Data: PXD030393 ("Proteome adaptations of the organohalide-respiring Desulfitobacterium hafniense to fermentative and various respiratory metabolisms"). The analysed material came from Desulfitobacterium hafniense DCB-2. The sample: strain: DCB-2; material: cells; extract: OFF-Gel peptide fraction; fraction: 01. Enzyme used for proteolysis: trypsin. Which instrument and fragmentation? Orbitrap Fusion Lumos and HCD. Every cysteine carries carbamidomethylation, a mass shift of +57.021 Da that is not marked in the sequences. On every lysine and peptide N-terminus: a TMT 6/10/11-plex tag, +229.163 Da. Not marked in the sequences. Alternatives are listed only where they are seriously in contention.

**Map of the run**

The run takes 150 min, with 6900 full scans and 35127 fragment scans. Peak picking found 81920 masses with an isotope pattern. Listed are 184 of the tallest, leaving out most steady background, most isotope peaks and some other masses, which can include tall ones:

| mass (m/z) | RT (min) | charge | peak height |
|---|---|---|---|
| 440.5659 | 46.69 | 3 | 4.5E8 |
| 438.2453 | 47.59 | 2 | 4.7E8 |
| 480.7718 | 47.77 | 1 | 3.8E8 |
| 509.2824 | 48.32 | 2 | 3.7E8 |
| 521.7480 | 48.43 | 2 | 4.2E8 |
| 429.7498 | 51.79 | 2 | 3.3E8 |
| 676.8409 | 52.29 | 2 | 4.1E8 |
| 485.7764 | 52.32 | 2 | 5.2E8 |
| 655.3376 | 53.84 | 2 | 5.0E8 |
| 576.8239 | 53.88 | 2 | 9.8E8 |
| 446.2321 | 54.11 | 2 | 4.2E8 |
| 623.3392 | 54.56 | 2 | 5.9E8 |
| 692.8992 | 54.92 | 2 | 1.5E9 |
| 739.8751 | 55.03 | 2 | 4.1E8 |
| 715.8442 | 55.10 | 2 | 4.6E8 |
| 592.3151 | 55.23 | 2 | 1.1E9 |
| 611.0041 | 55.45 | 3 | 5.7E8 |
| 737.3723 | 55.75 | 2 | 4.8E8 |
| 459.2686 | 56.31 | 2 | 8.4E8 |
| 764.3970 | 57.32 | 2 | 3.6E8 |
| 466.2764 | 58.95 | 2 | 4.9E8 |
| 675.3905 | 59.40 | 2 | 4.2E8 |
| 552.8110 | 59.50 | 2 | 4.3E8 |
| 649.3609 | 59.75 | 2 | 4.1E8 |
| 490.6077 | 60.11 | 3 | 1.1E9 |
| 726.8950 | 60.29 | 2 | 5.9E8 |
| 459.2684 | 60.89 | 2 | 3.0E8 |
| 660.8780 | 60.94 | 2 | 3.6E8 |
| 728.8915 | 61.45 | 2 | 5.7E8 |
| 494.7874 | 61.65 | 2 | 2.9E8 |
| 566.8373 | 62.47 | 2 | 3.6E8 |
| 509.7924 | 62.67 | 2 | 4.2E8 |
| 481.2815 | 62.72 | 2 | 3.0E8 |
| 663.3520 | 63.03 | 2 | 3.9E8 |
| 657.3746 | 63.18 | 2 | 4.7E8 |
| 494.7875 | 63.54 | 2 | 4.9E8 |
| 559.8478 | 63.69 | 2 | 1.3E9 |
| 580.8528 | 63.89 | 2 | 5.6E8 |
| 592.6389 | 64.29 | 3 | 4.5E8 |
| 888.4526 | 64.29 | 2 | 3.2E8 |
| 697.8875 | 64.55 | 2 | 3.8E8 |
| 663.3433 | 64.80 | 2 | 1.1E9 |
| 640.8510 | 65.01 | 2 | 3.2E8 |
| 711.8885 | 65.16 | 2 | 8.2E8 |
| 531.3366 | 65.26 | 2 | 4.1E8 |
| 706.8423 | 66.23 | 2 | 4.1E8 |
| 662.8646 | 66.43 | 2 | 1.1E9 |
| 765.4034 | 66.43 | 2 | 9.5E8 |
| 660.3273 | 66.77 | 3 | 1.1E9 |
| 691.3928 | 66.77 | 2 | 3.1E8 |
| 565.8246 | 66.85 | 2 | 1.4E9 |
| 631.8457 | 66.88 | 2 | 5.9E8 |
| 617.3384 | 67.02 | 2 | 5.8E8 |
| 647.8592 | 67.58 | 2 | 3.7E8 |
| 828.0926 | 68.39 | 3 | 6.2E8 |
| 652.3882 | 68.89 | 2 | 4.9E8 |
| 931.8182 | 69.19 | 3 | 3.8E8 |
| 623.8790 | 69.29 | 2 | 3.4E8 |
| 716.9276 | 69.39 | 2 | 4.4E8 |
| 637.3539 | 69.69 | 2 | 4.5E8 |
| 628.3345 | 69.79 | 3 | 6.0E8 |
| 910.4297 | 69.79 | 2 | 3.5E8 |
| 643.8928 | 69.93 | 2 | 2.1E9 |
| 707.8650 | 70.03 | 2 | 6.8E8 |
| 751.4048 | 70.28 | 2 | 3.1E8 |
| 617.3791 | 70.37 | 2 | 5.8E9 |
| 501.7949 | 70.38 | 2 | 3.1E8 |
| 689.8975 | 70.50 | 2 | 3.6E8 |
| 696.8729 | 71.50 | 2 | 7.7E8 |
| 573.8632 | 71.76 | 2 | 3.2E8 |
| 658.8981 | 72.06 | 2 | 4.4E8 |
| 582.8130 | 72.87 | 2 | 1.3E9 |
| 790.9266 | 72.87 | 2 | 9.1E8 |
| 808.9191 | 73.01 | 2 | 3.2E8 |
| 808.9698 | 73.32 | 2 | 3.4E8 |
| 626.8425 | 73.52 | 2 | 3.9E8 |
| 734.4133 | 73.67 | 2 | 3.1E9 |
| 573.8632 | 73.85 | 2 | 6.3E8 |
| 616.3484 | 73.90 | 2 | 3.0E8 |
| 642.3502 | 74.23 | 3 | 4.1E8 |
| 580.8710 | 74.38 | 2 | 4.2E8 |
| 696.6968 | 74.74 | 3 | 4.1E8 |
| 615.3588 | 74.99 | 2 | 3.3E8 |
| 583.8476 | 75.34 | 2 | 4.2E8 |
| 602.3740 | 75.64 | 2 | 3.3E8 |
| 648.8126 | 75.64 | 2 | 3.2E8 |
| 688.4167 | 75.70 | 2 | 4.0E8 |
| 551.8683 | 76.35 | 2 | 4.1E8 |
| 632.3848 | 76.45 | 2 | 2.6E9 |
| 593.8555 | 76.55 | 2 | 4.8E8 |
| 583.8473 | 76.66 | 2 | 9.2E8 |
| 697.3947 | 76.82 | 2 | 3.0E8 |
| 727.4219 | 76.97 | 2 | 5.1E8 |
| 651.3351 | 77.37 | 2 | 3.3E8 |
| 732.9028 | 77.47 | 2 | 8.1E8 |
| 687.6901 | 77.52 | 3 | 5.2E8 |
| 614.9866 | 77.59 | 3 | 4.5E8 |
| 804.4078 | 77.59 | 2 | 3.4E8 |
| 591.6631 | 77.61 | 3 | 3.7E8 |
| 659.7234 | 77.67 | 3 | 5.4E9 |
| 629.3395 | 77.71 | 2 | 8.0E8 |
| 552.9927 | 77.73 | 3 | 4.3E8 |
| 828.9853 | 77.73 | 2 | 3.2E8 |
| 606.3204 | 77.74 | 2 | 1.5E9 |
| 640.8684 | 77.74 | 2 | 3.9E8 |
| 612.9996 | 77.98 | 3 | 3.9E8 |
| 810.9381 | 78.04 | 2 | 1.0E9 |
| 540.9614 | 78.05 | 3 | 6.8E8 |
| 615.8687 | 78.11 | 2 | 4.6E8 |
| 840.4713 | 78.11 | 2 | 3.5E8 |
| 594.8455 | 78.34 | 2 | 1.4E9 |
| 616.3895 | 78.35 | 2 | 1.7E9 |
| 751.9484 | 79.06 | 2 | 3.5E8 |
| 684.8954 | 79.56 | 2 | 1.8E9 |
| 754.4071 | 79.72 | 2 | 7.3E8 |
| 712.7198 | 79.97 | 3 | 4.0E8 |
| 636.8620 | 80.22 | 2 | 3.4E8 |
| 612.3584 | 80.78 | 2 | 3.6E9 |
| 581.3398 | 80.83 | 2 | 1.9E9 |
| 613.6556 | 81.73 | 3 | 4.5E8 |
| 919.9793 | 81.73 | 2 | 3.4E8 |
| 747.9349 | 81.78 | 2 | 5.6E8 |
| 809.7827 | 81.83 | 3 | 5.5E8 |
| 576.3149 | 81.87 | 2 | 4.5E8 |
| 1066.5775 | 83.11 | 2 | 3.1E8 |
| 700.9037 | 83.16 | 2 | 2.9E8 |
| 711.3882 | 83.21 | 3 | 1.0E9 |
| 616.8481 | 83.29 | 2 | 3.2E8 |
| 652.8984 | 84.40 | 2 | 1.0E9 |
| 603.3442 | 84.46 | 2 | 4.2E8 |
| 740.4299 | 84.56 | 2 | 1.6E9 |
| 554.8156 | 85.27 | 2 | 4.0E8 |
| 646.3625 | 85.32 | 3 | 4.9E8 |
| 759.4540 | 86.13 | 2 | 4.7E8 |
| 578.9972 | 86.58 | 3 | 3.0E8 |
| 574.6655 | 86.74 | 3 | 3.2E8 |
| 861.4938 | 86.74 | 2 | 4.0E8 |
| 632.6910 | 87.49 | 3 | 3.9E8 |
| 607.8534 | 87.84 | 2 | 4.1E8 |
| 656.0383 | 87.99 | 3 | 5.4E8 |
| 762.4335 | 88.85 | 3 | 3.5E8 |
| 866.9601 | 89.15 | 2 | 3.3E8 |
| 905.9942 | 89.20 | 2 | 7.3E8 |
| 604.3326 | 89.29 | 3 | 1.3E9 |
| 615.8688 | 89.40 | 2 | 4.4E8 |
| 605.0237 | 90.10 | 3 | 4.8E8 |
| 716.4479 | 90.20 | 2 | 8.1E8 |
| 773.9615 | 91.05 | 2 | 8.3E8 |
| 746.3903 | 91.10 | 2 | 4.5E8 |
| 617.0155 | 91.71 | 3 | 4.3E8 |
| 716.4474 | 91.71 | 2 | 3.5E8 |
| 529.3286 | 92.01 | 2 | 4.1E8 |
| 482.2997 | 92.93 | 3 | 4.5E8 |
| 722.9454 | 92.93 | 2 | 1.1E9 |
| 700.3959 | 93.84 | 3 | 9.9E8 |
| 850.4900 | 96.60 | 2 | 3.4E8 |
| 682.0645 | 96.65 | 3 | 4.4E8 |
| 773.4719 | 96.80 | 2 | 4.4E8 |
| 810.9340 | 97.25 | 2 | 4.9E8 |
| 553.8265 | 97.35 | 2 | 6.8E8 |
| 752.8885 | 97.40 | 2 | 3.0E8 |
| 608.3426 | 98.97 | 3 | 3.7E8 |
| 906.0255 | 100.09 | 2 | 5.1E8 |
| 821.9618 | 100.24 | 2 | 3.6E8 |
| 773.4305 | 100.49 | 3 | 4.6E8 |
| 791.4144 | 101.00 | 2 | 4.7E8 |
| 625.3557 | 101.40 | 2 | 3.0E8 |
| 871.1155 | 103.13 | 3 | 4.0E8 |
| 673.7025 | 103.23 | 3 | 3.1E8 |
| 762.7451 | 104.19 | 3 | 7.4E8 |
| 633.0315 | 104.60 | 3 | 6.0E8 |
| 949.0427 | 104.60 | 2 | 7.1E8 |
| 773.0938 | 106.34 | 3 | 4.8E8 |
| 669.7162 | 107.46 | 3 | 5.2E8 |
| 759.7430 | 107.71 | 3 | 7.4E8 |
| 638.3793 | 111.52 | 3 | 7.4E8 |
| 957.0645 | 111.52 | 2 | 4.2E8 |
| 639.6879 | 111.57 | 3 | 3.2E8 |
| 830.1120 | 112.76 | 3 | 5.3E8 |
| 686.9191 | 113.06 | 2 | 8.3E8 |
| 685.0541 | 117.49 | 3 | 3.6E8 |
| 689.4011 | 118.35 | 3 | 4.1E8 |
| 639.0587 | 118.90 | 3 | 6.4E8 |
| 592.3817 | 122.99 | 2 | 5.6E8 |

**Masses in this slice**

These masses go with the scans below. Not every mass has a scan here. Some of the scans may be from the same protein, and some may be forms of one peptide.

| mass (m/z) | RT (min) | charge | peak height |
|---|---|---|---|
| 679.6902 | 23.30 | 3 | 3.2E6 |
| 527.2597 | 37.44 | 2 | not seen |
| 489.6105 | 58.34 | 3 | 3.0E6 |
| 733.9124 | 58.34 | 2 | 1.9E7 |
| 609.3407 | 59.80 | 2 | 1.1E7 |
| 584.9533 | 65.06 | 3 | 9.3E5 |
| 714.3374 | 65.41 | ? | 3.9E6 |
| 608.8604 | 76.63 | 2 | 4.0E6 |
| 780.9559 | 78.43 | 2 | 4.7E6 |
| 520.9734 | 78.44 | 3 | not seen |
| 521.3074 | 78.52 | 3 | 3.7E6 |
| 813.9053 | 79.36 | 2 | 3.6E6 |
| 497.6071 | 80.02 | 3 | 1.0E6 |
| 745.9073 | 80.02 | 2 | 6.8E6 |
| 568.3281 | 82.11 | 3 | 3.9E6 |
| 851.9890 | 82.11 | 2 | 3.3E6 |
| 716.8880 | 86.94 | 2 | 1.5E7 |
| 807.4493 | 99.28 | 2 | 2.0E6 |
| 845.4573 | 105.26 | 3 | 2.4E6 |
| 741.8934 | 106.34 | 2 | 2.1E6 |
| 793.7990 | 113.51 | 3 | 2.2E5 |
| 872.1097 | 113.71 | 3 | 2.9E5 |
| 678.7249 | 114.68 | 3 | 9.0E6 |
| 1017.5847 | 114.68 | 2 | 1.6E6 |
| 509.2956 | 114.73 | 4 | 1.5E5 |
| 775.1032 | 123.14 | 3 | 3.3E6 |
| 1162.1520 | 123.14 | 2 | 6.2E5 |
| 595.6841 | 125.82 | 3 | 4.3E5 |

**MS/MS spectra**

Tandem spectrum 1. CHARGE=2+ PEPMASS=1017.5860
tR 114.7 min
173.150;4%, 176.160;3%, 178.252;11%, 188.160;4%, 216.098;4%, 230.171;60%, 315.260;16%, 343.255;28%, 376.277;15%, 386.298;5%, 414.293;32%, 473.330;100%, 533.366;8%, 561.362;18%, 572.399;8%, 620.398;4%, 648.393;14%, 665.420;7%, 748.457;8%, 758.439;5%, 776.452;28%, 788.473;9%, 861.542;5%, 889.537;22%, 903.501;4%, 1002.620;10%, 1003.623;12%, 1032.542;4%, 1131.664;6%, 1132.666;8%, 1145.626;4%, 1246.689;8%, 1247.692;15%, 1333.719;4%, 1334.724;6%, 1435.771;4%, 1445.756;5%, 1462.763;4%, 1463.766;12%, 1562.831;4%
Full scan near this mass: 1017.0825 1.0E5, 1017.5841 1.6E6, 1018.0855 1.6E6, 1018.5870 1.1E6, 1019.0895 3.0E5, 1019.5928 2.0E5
Top hit: LAFSQLLEDSEVPK
Estimated probability: 99%
Peak labels: 376.277 -> y1; 473.330 -> y2; 572.399 -> y3; 788.473 -> y5; 903.501 -> y6; 1032.542 -> y7; 1145.626 -> y8; 343.255 -> b1; 414.293 -> b2; 561.362 -> b3; 648.393 -> b4; 776.452 -> b5; 889.537 -> b6; 1002.620 -> b7; 1131.664 -> b8; 1246.689 -> b9; 1333.719 -> b10; 1462.763 -> b11; 758.439 -> b5-H2O; 315.260 -> a1; 386.298 -> a2; 533.366 -> a3; 620.398 -> a4; 748.457 -> a5; 861.542 -> a6; 216.098 -> int. SQ; 230.171 -> whole tag; 1003.623 -> b7 13C; 1334.724 -> b10 13C

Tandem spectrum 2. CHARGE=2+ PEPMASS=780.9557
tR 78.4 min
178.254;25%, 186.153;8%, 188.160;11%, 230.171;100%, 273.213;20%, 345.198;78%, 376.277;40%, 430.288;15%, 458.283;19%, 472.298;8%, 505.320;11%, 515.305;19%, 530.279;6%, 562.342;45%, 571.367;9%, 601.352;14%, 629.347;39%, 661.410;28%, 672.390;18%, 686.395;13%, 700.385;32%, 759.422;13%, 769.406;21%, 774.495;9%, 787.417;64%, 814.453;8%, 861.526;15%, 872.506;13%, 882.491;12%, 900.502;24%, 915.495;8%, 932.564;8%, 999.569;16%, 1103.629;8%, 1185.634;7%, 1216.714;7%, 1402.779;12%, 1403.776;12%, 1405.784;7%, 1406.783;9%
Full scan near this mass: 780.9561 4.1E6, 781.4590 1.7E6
Top hit: DLGNASIVGEK
Estimated probability: 99%
Peak labels: 376.277 -> y1; 505.320 -> y2; 562.342 -> y3; 661.410 -> y4; 774.495 -> y5; 861.526 -> y6; 932.564 -> y7; 1103.629 -> y9; 1216.714 -> y10; 345.198 -> b1; 458.283 -> b2; 515.305 -> b3; 629.347 -> b4; 700.385 -> b5; 787.417 -> b6; 900.502 -> b7; 999.569 -> b8; 1185.634 -> b10; 769.406 -> b6-H2O; 882.491 -> b7-H2O; 430.288 -> a2; 601.352 -> a4; 672.390 -> a5; 759.422 -> a6; 872.506 -> a7; 230.171 -> whole tag

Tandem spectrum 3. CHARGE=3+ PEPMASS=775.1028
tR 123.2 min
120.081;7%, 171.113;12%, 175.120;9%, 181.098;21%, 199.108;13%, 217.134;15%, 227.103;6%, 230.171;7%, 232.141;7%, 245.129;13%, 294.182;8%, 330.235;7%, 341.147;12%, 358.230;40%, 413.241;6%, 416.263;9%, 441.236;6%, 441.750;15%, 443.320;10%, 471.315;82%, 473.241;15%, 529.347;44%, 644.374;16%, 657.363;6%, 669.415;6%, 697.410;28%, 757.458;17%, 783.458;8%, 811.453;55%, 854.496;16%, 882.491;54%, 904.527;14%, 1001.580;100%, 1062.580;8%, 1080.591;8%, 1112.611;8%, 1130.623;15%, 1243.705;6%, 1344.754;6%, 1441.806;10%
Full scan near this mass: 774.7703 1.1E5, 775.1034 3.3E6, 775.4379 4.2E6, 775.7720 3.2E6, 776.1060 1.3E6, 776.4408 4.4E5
Top hit: QLPENAPTLEPFLDLAIGR
Estimated probability: 99%
Peak labels: 175.120 -> y1; 232.141 -> y2; 416.263 -> y4; 529.347 -> y5; 644.374 -> y6; 757.458 -> y7; 904.527 -> y8; 1001.580 -> y9; 1130.623 -> y10; 1243.705 -> y11; 1344.754 -> y12; 1441.806 -> y13; 358.230 -> b1; 471.315 -> b2; 697.410 -> b4; 811.453 -> b5; 882.491 -> b6; 1080.591 -> b8; 1112.611 -> y10-H2O; 1062.580 -> b8-H2O; 330.235 -> a1; 443.320 -> a2; 669.415 -> a4; 783.458 -> a5; 854.496 -> a6; 171.113 -> int. IG; 181.098 -> int. PT-H2O; 199.108 -> int. PT; 217.134 -> int. PF-CO; 227.103 -> int. PE; 245.129 -> int. PF; 341.147 -> int. PEN; 413.241 -> int. LDLA; 441.236 -> int. PTLE; 473.241 -> int. PFLD; 657.363 -> int. PFLDLA; 120.081 -> imm. F; 230.171 -> whole tag

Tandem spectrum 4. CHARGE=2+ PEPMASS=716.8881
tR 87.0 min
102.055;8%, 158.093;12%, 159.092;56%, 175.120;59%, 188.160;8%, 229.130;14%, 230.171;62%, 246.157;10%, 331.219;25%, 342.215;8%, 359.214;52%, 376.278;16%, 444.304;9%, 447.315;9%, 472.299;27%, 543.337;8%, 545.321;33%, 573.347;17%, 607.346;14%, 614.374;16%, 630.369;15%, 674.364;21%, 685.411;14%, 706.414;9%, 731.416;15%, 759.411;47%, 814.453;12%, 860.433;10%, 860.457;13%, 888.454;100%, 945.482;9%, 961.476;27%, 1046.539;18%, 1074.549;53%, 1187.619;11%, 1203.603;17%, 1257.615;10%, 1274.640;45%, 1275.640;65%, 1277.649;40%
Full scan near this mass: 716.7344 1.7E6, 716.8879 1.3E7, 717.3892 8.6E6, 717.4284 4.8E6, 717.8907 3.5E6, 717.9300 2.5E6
Top hit: ELTGEEWLAR
Estimated probability: 99%
Peak labels: 175.120 -> y1; 246.157 -> y2; 545.321 -> y4; 674.364 -> y5; 860.433 -> y7; 961.476 -> y8; 359.214 -> b1; 472.299 -> b2; 573.347 -> b3; 630.369 -> b4; 759.411 -> b5; 888.454 -> b6; 1187.619 -> b8; 158.093 -> y1-NH3; 229.130 -> y2-NH3; 342.215 -> y3-NH3; 331.219 -> a1; 444.304 -> a2; 731.416 -> a5; 860.457 -> a6; 102.055 -> imm. E; 159.092 -> imm. W; 230.171 -> whole tag

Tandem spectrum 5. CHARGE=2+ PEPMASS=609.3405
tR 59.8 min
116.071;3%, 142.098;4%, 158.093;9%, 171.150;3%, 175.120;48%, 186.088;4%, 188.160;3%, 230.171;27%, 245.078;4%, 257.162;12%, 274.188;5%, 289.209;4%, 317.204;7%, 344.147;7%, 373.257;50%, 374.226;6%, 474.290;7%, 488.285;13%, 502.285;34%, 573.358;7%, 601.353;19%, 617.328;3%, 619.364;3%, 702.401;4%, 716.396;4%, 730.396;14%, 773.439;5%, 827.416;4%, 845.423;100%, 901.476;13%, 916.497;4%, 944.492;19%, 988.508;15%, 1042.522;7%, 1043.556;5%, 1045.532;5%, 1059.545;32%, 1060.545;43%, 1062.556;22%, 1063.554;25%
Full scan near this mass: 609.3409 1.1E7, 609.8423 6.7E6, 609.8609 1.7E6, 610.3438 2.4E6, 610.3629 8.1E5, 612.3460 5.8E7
Top hit: SGQVEDVVR
Estimated probability: 99%
Peak labels: 175.120 -> y1; 274.188 -> y2; 373.257 -> y3; 488.285 -> y4; 617.328 -> y5; 716.396 -> y6; 901.476 -> y8; 317.204 -> b1; 374.226 -> b2; 502.285 -> b3; 601.353 -> b4; 730.396 -> b5; 845.423 -> b6; 944.492 -> b7; 1043.556 -> b8; 158.093 -> y1-NH3; 257.162 -> y2-NH3; 827.416 -> b6-H2O; 289.209 -> a1; 474.290 -> a3; 573.358 -> a4; 702.401 -> a5; 916.497 -> a7; 186.088 -> int. GQ; 245.078 -> int. ED; 344.147 -> int. VED; 230.171 -> whole tag

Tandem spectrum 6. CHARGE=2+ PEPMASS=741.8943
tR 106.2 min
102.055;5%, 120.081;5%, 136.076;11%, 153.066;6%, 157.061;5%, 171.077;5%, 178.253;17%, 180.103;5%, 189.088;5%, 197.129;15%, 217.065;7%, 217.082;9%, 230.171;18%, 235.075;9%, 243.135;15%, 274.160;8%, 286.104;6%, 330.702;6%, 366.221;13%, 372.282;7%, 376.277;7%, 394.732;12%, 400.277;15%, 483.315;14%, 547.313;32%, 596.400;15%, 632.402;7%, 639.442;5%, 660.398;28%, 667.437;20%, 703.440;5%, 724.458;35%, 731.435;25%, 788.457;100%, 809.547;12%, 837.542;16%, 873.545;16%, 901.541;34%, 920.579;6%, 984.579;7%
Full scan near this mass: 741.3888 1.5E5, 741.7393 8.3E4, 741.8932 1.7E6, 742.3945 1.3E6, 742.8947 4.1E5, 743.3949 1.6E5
Top hit: GLM[Oxidation]LAGLM[Oxidation]SSEI
Estimated probability: 99%
Peak labels: 400.277 -> b2; 547.313 -> b3; 660.398 -> b4; 731.435 -> b5; 788.457 -> b6; 901.541 -> b7; 243.135 -> y2-H2O; 483.315 -> b3-CH4SO; 596.400 -> b4-CH4SO; 667.437 -> b5-CH4SO; 724.458 -> b6-CH4SO; 837.542 -> b7-CH4SO; 984.579 -> b8-CH4SO; 372.282 -> a2; 632.402 -> a4; 703.440 -> a5; 873.545 -> a7; 189.088 -> int. SE-CO; 217.065 -> int. M[Oxidation]S-H2O; 217.082 -> int. SE; 235.075 -> int. M[Oxidation]S; 102.055 -> imm. E; 230.171 -> whole tag

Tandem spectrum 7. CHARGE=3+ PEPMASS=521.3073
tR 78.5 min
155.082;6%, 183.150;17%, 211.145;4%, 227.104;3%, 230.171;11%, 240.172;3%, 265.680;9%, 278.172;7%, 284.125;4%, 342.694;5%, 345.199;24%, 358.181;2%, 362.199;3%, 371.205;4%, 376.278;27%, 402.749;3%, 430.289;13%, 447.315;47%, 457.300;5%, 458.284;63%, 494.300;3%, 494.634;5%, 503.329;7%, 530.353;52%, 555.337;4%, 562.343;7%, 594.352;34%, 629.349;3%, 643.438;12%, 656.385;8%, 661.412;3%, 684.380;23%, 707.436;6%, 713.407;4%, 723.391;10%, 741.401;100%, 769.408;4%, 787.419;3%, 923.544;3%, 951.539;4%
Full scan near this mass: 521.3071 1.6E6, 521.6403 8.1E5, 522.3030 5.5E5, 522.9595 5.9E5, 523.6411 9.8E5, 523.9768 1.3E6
Top hit: DLGNASIVGEK selected as M+1
Estimated probability: 99%
Peak labels: 376.278 -> y1; 562.343 -> y3; 661.412 -> y4; 345.199 -> b1; 458.284 -> b2; 629.349 -> b4; 787.419 -> b6; 769.408 -> b6-H2O; 430.289 -> a2; 230.171 -> whole tag

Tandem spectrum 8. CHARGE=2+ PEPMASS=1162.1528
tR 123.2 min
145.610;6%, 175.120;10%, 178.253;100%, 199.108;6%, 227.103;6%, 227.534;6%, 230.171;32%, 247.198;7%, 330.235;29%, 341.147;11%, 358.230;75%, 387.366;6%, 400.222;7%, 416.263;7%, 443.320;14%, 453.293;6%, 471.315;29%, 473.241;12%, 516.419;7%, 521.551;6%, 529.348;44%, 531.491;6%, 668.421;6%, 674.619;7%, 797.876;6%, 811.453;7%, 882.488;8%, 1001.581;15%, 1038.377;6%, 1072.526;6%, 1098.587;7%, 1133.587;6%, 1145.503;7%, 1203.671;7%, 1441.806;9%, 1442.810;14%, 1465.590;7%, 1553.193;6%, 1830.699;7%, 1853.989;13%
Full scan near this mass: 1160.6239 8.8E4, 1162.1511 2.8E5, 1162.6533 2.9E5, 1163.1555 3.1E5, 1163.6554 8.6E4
The same neutral mass as scan 3, in a different charge state and at about the same time. Recurring here: scan 3's b2, b5, b6, y1, y4, y5, y9 and y13.
Top hit: QLPENAPTLEPFLDLAIGR
Estimated probability: 90%
Peak labels: 175.120 -> y1; 416.263 -> y4; 529.348 -> y5; 1001.581 -> y9; 1441.806 -> y13; 358.230 -> b1; 471.315 -> b2; 811.453 -> b5; 882.488 -> b6; 330.235 -> a1; 443.320 -> a2; 199.108 -> int. PT; 227.103 -> int. PE; 341.147 -> int. PEN; 473.241 -> int. PFLD; 230.171 -> whole tag; 1442.810 -> y13 13C

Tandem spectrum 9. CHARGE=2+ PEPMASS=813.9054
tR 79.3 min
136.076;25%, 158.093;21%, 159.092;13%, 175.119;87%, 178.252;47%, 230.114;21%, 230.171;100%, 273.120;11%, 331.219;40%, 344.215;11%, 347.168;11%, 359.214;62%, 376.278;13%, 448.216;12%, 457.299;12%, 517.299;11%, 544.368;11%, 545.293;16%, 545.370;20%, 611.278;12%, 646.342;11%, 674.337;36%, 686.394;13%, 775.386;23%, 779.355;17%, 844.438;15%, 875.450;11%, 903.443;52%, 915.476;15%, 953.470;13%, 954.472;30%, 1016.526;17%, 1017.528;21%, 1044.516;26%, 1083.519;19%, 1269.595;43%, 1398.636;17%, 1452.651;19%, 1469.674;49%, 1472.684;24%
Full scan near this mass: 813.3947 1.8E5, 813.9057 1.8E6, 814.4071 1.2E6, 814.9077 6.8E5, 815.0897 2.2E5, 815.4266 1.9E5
Top hit: EWETQIYTGDR
Estimated probability: 99%
Peak labels: 175.119 -> y1; 347.168 -> y3; 448.216 -> y4; 611.278 -> y5; 953.470 -> y8; 359.214 -> b1; 545.293 -> b2; 674.337 -> b3; 775.386 -> b4; 903.443 -> b5; 1016.526 -> b6; 158.093 -> y1-NH3; 273.120 -> y2-NH3; 331.219 -> a1; 517.299 -> a2; 646.342 -> a3; 875.450 -> a5; 230.114 -> int. TQ; 136.076 -> imm. Y; 159.092 -> imm. W; 230.171 -> whole tag; 1017.528 -> b6 13C

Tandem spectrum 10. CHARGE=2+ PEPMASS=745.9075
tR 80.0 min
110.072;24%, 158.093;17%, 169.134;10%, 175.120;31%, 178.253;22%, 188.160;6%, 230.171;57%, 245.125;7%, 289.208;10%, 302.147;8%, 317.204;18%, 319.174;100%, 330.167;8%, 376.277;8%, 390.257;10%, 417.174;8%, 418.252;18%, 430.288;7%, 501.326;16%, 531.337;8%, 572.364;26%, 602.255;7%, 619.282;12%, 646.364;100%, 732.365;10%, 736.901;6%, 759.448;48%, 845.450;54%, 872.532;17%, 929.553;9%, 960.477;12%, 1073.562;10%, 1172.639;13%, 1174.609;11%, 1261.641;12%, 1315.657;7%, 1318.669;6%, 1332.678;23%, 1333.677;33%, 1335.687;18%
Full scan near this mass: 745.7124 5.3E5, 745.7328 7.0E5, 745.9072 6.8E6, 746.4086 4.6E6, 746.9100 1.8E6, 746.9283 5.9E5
Top hit: STLDLIGQDGSR
Estimated probability: 99%
Peak labels: 175.120 -> y1; 319.174 -> y3; 619.282 -> y6; 732.365 -> y7; 845.450 -> y8; 960.477 -> y9; 1073.562 -> y10; 1174.609 -> y11; 317.204 -> b1; 418.252 -> b2; 531.337 -> b3; 646.364 -> b4; 759.448 -> b5; 872.532 -> b6; 929.553 -> b7; 1172.639 -> b9; 158.093 -> y1-NH3; 245.125 -> y2-NH3; 302.147 -> y3-NH3; 417.174 -> y4-NH3; 602.255 -> y6-NH3; 289.208 -> a1; 390.257 -> a2; 736.901 -> precursor-H2O++; 330.167 -> int. TLD; 230.171 -> whole tag

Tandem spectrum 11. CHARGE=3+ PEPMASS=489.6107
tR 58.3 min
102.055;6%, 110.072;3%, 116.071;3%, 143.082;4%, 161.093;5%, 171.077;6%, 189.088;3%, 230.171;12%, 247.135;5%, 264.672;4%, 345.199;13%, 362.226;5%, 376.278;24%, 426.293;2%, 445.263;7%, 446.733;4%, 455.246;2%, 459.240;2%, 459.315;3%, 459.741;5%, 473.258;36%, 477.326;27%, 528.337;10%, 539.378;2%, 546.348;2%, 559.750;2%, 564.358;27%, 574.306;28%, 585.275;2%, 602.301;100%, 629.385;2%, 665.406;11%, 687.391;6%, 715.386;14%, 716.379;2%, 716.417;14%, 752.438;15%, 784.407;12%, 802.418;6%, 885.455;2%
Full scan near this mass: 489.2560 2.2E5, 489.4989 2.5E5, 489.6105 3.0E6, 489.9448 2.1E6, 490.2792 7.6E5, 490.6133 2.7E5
Top hit: DQEISTSTK
Estimated probability: 99%
Peak labels: 376.278 -> y1; 477.326 -> y2; 564.358 -> y3; 665.406 -> y4; 752.438 -> y5; 345.199 -> b1; 473.258 -> b2; 602.301 -> b3; 715.386 -> b4; 802.418 -> b5; 459.315 -> y2-H2O; 546.348 -> y3-H2O; 455.246 -> b2-H2O; 585.275 -> b3-NH3; 784.407 -> b5-H2O; 885.455 -> b6-H2O; 445.263 -> a2; 574.306 -> a3; 687.391 -> a4; 161.093 -> int. ST-CO; 171.077 -> int. ST-H2O; 189.088 -> int. ST; 102.055 -> imm. E; 230.171 -> whole tag

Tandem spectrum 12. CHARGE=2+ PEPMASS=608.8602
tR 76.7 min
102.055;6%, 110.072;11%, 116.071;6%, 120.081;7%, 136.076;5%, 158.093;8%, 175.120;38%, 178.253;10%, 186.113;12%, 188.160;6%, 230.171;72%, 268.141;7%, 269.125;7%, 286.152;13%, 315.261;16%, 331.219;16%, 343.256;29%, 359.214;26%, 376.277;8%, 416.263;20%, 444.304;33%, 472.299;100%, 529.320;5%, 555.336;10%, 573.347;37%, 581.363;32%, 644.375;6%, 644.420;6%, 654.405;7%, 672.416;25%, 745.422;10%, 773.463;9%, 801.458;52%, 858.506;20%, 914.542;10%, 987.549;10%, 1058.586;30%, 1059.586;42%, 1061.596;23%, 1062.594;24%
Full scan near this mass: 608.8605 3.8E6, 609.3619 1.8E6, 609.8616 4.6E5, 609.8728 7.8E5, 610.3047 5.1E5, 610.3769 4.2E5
Top hit: ELTVELQR
Estimated probability: 99%
Peak labels: 175.120 -> y1; 416.263 -> y3; 644.375 -> y5; 745.422 -> y6; 858.506 -> y7; 359.214 -> b1; 472.299 -> b2; 573.347 -> b3; 672.416 -> b4; 801.458 -> b5; 914.542 -> b6; 158.093 -> y1-NH3; 286.152 -> y2-NH3; 555.336 -> b3-H2O; 654.405 -> b4-H2O; 331.219 -> a1; 444.304 -> a2; 644.420 -> a4; 773.463 -> a5; 102.055 -> imm. E; 230.171 -> whole tag

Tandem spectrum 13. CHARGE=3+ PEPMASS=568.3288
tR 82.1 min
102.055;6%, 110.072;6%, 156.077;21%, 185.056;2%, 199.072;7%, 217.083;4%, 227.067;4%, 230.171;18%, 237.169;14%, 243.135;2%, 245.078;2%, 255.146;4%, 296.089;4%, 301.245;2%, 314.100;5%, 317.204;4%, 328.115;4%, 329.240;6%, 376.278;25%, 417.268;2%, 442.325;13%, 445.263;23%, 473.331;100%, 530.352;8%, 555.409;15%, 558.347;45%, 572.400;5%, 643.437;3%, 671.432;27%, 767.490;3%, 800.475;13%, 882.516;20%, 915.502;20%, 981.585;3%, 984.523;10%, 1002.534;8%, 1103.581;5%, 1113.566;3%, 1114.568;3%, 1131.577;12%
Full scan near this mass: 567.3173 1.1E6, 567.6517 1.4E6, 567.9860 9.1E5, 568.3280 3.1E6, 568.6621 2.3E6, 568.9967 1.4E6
Compared with scan 1, this peptide measures about 331.19 Da lighter. The peaks in common include scan 1's y1, y2 and y3. Shifted by that mass: scan 1's b4 to 317.204 (b1 here), b5 to 445.263 (b2 here), b6 to 558.347 (b3 here), b7 to 671.432 (b4 here), b8 to 800.475 (b5 here).
Top hit: SQLLEDSEVPK
Estimated probability: 99%
Peak labels: 376.278 -> y1; 473.331 -> y2; 237.169 -> y2++; 572.400 -> y3; 317.204 -> b1; 445.263 -> b2; 558.347 -> b3; 671.432 -> b4; 800.475 -> b5; 915.502 -> b6; 1002.534 -> b7; 1131.577 -> b8; 984.523 -> b7-H2O; 1113.566 -> b8-H2O; 417.268 -> a2; 530.352 -> a3; 643.437 -> a4; 1103.581 -> a8; 199.072 -> int. SE-H2O; 217.083 -> int. SE; 227.067 -> int. ED-H2O; 243.135 -> int. LE; 245.078 -> int. ED; 102.055 -> imm. E; 230.171 -> whole tag; 1114.568 -> b8-H2O 13C

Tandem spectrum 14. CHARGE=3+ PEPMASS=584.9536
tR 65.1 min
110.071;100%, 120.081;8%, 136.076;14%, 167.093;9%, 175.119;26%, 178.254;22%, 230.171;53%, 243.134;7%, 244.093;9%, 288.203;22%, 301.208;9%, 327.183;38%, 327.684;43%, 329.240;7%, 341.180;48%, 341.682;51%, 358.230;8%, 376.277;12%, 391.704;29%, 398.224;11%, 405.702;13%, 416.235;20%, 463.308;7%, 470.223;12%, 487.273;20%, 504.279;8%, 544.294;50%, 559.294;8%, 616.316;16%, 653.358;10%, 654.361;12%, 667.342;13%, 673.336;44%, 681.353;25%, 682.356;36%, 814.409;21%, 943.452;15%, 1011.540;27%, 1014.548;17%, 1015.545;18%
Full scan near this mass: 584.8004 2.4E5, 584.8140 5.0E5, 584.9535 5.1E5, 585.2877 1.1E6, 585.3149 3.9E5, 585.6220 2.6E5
Top hit: QEEGHEFYSEIR
Estimated probability: 99%
Peak labels: 175.119 -> y1; 288.203 -> y2; 504.279 -> y4; 667.342 -> y5; 814.409 -> y6; 943.452 -> y7; 358.230 -> b1; 487.273 -> b2; 616.316 -> b3; 673.336 -> b4; 405.702 -> b5++; 470.223 -> b6++; 110.071 -> imm. H; 120.081 -> imm. F; 136.076 -> imm. Y; 230.171 -> whole tag

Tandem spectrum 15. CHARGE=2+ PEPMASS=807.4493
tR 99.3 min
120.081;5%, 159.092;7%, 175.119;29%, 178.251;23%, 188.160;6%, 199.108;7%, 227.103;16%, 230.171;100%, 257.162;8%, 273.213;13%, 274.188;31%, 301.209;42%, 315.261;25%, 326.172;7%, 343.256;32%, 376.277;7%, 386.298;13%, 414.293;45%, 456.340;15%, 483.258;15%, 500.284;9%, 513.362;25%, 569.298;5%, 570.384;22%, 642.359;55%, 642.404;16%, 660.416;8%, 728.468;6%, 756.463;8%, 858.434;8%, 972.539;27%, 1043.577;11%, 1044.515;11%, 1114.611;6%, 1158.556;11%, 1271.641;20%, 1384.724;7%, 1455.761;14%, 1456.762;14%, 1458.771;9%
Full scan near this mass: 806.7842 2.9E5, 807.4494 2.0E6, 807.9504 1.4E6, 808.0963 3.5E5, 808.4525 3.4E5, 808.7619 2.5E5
Top hit: ILNWTDAAPEVR
Estimated probability: 99%
Peak labels: 175.119 -> y1; 274.188 -> y2; 500.284 -> y4; 642.359 -> y6; 858.434 -> y8; 1044.515 -> y9; 1158.556 -> y10; 1271.641 -> y11; 343.256 -> b1; 456.340 -> b2; 570.384 -> b3; 756.463 -> b4; 972.539 -> b6; 1043.577 -> b7; 1114.611 -> b8; 257.162 -> y2-NH3; 483.258 -> y4-NH3; 315.261 -> a1; 728.468 -> a4; 199.108 -> int. PE-CO; 227.103 -> int. PE; 326.172 -> int. PEV; 159.092 -> imm. W; 230.171 -> whole tag

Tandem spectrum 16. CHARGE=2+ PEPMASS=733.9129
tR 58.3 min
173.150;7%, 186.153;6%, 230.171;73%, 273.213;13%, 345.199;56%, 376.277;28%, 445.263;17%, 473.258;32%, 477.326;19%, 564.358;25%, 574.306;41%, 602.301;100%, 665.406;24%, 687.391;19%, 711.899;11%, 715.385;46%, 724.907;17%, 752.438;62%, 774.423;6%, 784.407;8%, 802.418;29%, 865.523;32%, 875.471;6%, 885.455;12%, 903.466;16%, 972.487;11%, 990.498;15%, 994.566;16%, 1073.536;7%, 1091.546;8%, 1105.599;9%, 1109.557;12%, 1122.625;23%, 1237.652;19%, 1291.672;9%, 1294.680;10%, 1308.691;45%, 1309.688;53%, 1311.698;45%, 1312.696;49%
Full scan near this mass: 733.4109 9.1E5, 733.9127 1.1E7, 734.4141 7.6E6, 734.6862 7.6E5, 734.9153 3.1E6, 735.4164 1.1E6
Same neutral mass as scan 11, in a different charge state and at about the same time. The peaks in common include scan 11's b3, b4, b5, y1, y2, y3, y4 and y5.
Top hit: DQEISTSTK
Estimated probability: 99%
Peak labels: 376.277 -> y1; 477.326 -> y2; 564.358 -> y3; 665.406 -> y4; 752.438 -> y5; 865.523 -> y6; 994.566 -> y7; 1122.625 -> y8; 345.199 -> b1; 473.258 -> b2; 602.301 -> b3; 715.385 -> b4; 802.418 -> b5; 903.466 -> b6; 990.498 -> b7; 1091.546 -> b8; 1105.599 -> y8-NH3; 784.407 -> b5-H2O; 885.455 -> b6-H2O; 972.487 -> b7-H2O; 1073.536 -> b8-H2O; 445.263 -> a2; 574.306 -> a3; 687.391 -> a4; 774.423 -> a5; 875.471 -> a6; 724.907 -> precursor-H2O++; 230.171 -> whole tag

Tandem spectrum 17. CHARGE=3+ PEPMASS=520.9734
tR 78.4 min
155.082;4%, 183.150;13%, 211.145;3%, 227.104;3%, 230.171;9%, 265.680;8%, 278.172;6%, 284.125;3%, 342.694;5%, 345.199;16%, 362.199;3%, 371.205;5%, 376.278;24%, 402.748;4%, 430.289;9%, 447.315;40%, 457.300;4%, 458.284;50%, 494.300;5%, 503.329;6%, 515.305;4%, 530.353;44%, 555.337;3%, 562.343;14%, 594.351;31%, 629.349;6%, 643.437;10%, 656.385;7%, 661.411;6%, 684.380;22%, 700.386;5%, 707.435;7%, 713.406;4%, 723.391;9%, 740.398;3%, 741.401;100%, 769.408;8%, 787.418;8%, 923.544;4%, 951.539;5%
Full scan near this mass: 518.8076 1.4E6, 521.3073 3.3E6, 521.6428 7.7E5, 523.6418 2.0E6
Same neutral mass as scan 2, in a different charge state and at about the same time. Shared peaks include that scan's b2, b3, b4, b5, b6, y1, y3 and y4.
Top hit: DLGNASIVGEK
Estimated probability: 99%
Peak labels: 376.278 -> y1; 562.343 -> y3; 661.411 -> y4; 345.199 -> b1; 458.284 -> b2; 515.305 -> b3; 629.349 -> b4; 700.386 -> b5; 787.418 -> b6; 769.408 -> b6-H2O; 430.289 -> a2; 230.171 -> whole tag

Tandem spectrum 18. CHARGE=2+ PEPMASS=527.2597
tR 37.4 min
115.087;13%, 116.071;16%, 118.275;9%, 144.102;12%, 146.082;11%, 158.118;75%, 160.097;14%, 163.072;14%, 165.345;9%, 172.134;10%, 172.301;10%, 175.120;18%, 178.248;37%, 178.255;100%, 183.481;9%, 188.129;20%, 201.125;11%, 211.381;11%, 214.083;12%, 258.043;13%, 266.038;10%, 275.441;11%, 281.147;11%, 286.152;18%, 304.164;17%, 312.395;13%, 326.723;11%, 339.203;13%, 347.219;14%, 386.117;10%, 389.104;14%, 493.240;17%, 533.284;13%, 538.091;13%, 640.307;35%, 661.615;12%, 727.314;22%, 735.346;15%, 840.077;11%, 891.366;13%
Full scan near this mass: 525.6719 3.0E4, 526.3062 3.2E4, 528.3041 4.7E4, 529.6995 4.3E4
Top hit: not identified

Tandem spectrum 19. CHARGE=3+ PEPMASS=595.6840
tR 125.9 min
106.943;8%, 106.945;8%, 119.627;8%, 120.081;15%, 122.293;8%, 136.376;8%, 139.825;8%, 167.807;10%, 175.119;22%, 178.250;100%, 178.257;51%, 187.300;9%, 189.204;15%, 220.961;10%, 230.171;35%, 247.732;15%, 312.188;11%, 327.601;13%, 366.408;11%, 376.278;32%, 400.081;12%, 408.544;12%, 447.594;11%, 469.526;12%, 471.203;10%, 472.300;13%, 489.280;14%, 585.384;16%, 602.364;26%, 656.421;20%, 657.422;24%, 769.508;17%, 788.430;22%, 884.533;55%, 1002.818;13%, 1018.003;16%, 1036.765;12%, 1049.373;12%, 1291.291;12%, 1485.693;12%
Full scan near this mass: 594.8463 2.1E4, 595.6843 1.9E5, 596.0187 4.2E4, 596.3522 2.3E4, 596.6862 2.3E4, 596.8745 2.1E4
Top hit: IELALDIGEIVAGSR
Estimated probability: 99%
Peak labels: 175.119 -> y1; 489.280 -> y5; 602.364 -> y6; 788.430 -> y8; 472.300 -> b2; 585.384 -> b3; 656.421 -> b4; 769.508 -> b5; 884.533 -> b6; 230.171 -> whole tag

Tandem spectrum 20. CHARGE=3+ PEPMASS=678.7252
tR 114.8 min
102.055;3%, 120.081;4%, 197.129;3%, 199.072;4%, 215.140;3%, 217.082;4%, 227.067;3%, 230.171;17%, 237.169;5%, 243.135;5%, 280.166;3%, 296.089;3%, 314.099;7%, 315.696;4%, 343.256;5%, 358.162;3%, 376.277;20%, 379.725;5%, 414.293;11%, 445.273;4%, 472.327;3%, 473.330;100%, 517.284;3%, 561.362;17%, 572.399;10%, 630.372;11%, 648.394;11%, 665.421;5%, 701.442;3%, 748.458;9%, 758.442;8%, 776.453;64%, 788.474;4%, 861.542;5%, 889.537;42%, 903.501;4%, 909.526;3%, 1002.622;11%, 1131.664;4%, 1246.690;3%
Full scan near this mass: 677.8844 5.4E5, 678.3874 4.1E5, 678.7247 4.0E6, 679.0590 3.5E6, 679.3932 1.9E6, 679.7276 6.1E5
Same neutral mass as scan 1, in a different charge state and at about the same time. Recurring here: that scan's b7, b8, b9, y1, y2, y3, y5 and y6.
Top hit: LAFSQLLEDSEVPK
Estimated probability: 99%
Peak labels: 376.277 -> y1; 473.330 -> y2; 237.169 -> y2++; 572.399 -> y3; 701.442 -> y4; 788.474 -> y5; 903.501 -> y6; 343.256 -> b1; 414.293 -> b2; 561.362 -> b3; 648.394 -> b4; 776.453 -> b5; 889.537 -> b6; 1002.622 -> b7; 1131.664 -> b8; 1246.690 -> b9; 758.442 -> b5-H2O; 748.458 -> a5; 861.542 -> a6; 197.129 -> int. VP; 199.072 -> int. SE-H2O; 215.140 -> int. LE-CO; 217.082 -> int. SE; 243.135 -> int. LE; 358.162 -> int. LED; 102.055 -> imm. E; 120.081 -> imm. F; 230.171 -> whole tag

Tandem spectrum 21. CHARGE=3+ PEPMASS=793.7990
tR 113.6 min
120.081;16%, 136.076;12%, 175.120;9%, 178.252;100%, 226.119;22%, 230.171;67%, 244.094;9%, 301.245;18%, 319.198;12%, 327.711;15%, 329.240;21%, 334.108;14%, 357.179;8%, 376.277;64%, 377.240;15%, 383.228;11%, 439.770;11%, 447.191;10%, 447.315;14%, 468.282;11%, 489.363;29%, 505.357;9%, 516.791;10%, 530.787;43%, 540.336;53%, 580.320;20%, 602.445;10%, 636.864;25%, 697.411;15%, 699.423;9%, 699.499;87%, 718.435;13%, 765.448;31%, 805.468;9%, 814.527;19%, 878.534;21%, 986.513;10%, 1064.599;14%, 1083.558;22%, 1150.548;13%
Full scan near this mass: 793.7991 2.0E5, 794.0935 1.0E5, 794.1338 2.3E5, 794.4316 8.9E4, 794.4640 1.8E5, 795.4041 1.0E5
Top hit: VPNPQLGEM[Oxidation]ILQDPLIK
Estimated probability: 99%
Peak labels: 376.277 -> y1; 489.363 -> y2; 602.445 -> y3; 699.499 -> y4; 814.527 -> y5; 329.240 -> b1; 540.336 -> b3; 765.448 -> b5; 878.534 -> b6; 1064.599 -> b8; 301.245 -> a1; 334.108 -> int. GEM[Oxidation]; 357.179 -> int. LQD; 447.191 -> int. LGEM[Oxidation]; 230.171 -> whole tag

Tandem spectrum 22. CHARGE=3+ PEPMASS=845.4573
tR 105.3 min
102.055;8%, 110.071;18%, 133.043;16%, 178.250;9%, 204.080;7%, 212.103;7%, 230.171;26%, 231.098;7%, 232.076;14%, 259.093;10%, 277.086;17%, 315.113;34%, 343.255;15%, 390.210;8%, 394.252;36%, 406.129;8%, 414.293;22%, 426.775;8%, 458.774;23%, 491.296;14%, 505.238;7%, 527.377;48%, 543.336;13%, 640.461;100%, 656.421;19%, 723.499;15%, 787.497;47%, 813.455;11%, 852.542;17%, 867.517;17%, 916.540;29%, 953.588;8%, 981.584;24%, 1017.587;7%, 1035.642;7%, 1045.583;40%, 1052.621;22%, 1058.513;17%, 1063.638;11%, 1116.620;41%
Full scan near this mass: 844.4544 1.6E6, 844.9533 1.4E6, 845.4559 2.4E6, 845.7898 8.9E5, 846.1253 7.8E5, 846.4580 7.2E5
Top hit: LAELPGGPVHYLPVLEDDQSR
Estimated probability: 90%
Peak labels: 390.210 -> y3; 505.238 -> y4; 1058.513 -> y9; 343.255 -> b1; 414.293 -> b2; 543.336 -> b3; 656.421 -> b4; 867.517 -> b7; 1063.638 -> b9; 1035.642 -> a9; 102.055 -> imm. E; 110.071 -> imm. H; 230.171 -> whole tag

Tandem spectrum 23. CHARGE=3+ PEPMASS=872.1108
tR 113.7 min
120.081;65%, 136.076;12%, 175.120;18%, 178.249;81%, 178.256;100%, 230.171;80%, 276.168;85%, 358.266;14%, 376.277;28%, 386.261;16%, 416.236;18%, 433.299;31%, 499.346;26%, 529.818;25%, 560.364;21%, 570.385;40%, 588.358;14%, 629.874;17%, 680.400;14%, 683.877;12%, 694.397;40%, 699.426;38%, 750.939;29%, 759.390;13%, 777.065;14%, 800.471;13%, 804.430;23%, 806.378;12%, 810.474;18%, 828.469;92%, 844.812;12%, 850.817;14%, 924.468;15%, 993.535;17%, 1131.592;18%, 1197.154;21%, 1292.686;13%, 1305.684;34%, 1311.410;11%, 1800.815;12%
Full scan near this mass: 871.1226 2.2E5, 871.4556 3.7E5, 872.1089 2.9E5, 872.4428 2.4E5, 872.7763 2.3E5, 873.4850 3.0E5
Top hit: unidentified

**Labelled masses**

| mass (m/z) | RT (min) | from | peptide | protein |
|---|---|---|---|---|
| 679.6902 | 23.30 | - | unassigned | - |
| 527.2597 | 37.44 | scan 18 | unassigned | - |
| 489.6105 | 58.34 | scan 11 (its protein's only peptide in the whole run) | DQEISTSTK | Inner-membrane translocator (B8FSS7) (rests on one peptide) |
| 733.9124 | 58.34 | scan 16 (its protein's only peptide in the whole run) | DQEISTSTK | Inner-membrane translocator (B8FSS7) (rests on one peptide) |
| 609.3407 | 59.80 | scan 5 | SGQVEDVVR | Adenylate cyclase (B8FUF5) |
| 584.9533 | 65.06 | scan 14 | QEEGHEFYSEIR | addA |
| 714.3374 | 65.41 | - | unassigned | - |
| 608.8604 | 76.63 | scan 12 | ELTVELQR | polA |
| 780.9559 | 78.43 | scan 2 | DLGNASIVGEK | addA |
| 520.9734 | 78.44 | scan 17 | DLGNASIVGEK | addA |
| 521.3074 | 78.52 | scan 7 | DLGNASIVGEK selected as M+1 | addA |
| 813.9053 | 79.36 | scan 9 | EWETQIYTGDR | polA |
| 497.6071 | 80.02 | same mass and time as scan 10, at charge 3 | STLDLIGQDGSR | Adenylate cyclase (B8FUF5) |
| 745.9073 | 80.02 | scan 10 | STLDLIGQDGSR | Adenylate cyclase (B8FUF5) |
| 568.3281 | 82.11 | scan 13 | SQLLEDSEVPK | polA |
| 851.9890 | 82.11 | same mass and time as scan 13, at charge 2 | SQLLEDSEVPK | polA |
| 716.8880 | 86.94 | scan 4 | ELTGEEWLAR | polA |
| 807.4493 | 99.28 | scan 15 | ILNWTDAAPEVR | polA |
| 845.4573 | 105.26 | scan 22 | LAELPGGPVHYLPVLEDDQSR | addA |
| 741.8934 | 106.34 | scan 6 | GLM[Oxidation]LAGLM[Oxidation]SSEI | Adenylate cyclase (B8FUF5) |
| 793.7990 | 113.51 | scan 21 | VPNPQLGEM[Oxidation]ILQDPLIK | Adenylate cyclase (B8FUF5) |
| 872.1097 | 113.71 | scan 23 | unassigned | - |
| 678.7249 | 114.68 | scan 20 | LAFSQLLEDSEVPK | polA |
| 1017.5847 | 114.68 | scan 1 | LAFSQLLEDSEVPK | polA |
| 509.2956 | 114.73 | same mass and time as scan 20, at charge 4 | LAFSQLLEDSEVPK | polA |
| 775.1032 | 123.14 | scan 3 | QLPENAPTLEPFLDLAIGR | Adenylate cyclase (B8FUF5) |
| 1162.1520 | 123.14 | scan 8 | QLPENAPTLEPFLDLAIGR | Adenylate cyclase (B8FUF5) |
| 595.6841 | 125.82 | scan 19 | IELALDIGEIVAGSR | Adenylate cyclase (B8FUF5) |

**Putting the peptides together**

- Scans 1, 4, 9, 12, 13, 15 and 20: 6 peptides of DNA polymerase I (polA, B8FU82). These scans cover residues 124-134, 310-319, 359-384 and 502-509 of its 873 residues.
- Scans 2, 7, 14, 17 and 22: 3 peptides of ATP-dependent helicase/nuclease subunit A (addA, B8FXD7). These scans cover residues 240-260, 737-748 and 862-872 of its 1392 residues.
- Scans 3, 5, 6, 8, 10, 19 and 21: 6 peptides of Adenylate cyclase (Dhaf_2542, B8FUF5). These scans cover residues 128-144, 208-226, 248-274, 287-295 and 317-328 of its 328 residues.